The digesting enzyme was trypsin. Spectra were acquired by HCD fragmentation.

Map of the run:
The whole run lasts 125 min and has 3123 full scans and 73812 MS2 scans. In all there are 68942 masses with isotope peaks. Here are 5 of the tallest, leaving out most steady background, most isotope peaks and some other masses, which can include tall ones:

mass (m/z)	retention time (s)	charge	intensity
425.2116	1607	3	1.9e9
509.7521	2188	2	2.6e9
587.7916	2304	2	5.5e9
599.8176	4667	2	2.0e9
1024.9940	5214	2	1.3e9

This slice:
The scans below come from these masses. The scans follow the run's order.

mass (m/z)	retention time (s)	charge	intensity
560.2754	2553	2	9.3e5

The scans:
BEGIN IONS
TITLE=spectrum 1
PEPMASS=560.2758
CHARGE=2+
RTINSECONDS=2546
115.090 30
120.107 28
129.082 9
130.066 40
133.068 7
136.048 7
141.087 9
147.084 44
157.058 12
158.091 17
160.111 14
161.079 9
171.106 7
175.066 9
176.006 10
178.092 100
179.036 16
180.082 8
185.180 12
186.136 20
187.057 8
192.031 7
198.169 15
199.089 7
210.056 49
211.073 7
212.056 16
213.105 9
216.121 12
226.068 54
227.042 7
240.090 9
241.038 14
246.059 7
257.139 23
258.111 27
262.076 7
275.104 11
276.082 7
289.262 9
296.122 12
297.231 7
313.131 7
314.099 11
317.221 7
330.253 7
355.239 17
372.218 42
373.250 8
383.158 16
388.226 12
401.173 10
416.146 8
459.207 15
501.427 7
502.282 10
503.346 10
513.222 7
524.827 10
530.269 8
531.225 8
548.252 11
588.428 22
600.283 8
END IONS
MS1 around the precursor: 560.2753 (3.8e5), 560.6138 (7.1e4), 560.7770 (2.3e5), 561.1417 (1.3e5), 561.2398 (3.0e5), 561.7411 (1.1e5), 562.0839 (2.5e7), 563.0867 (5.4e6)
Assignment: NANTFISPQQ
Estimated confidence: likely
Peak assignments: a2 (158.09); y2-NH3 (258.11); b4-H2O (383.16); b4 (401.17); y4 (459.21); b5-NH3 (531.23); b5 (548.25)

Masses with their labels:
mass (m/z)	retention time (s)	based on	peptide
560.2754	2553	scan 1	NANTFISPQQ (uncertain)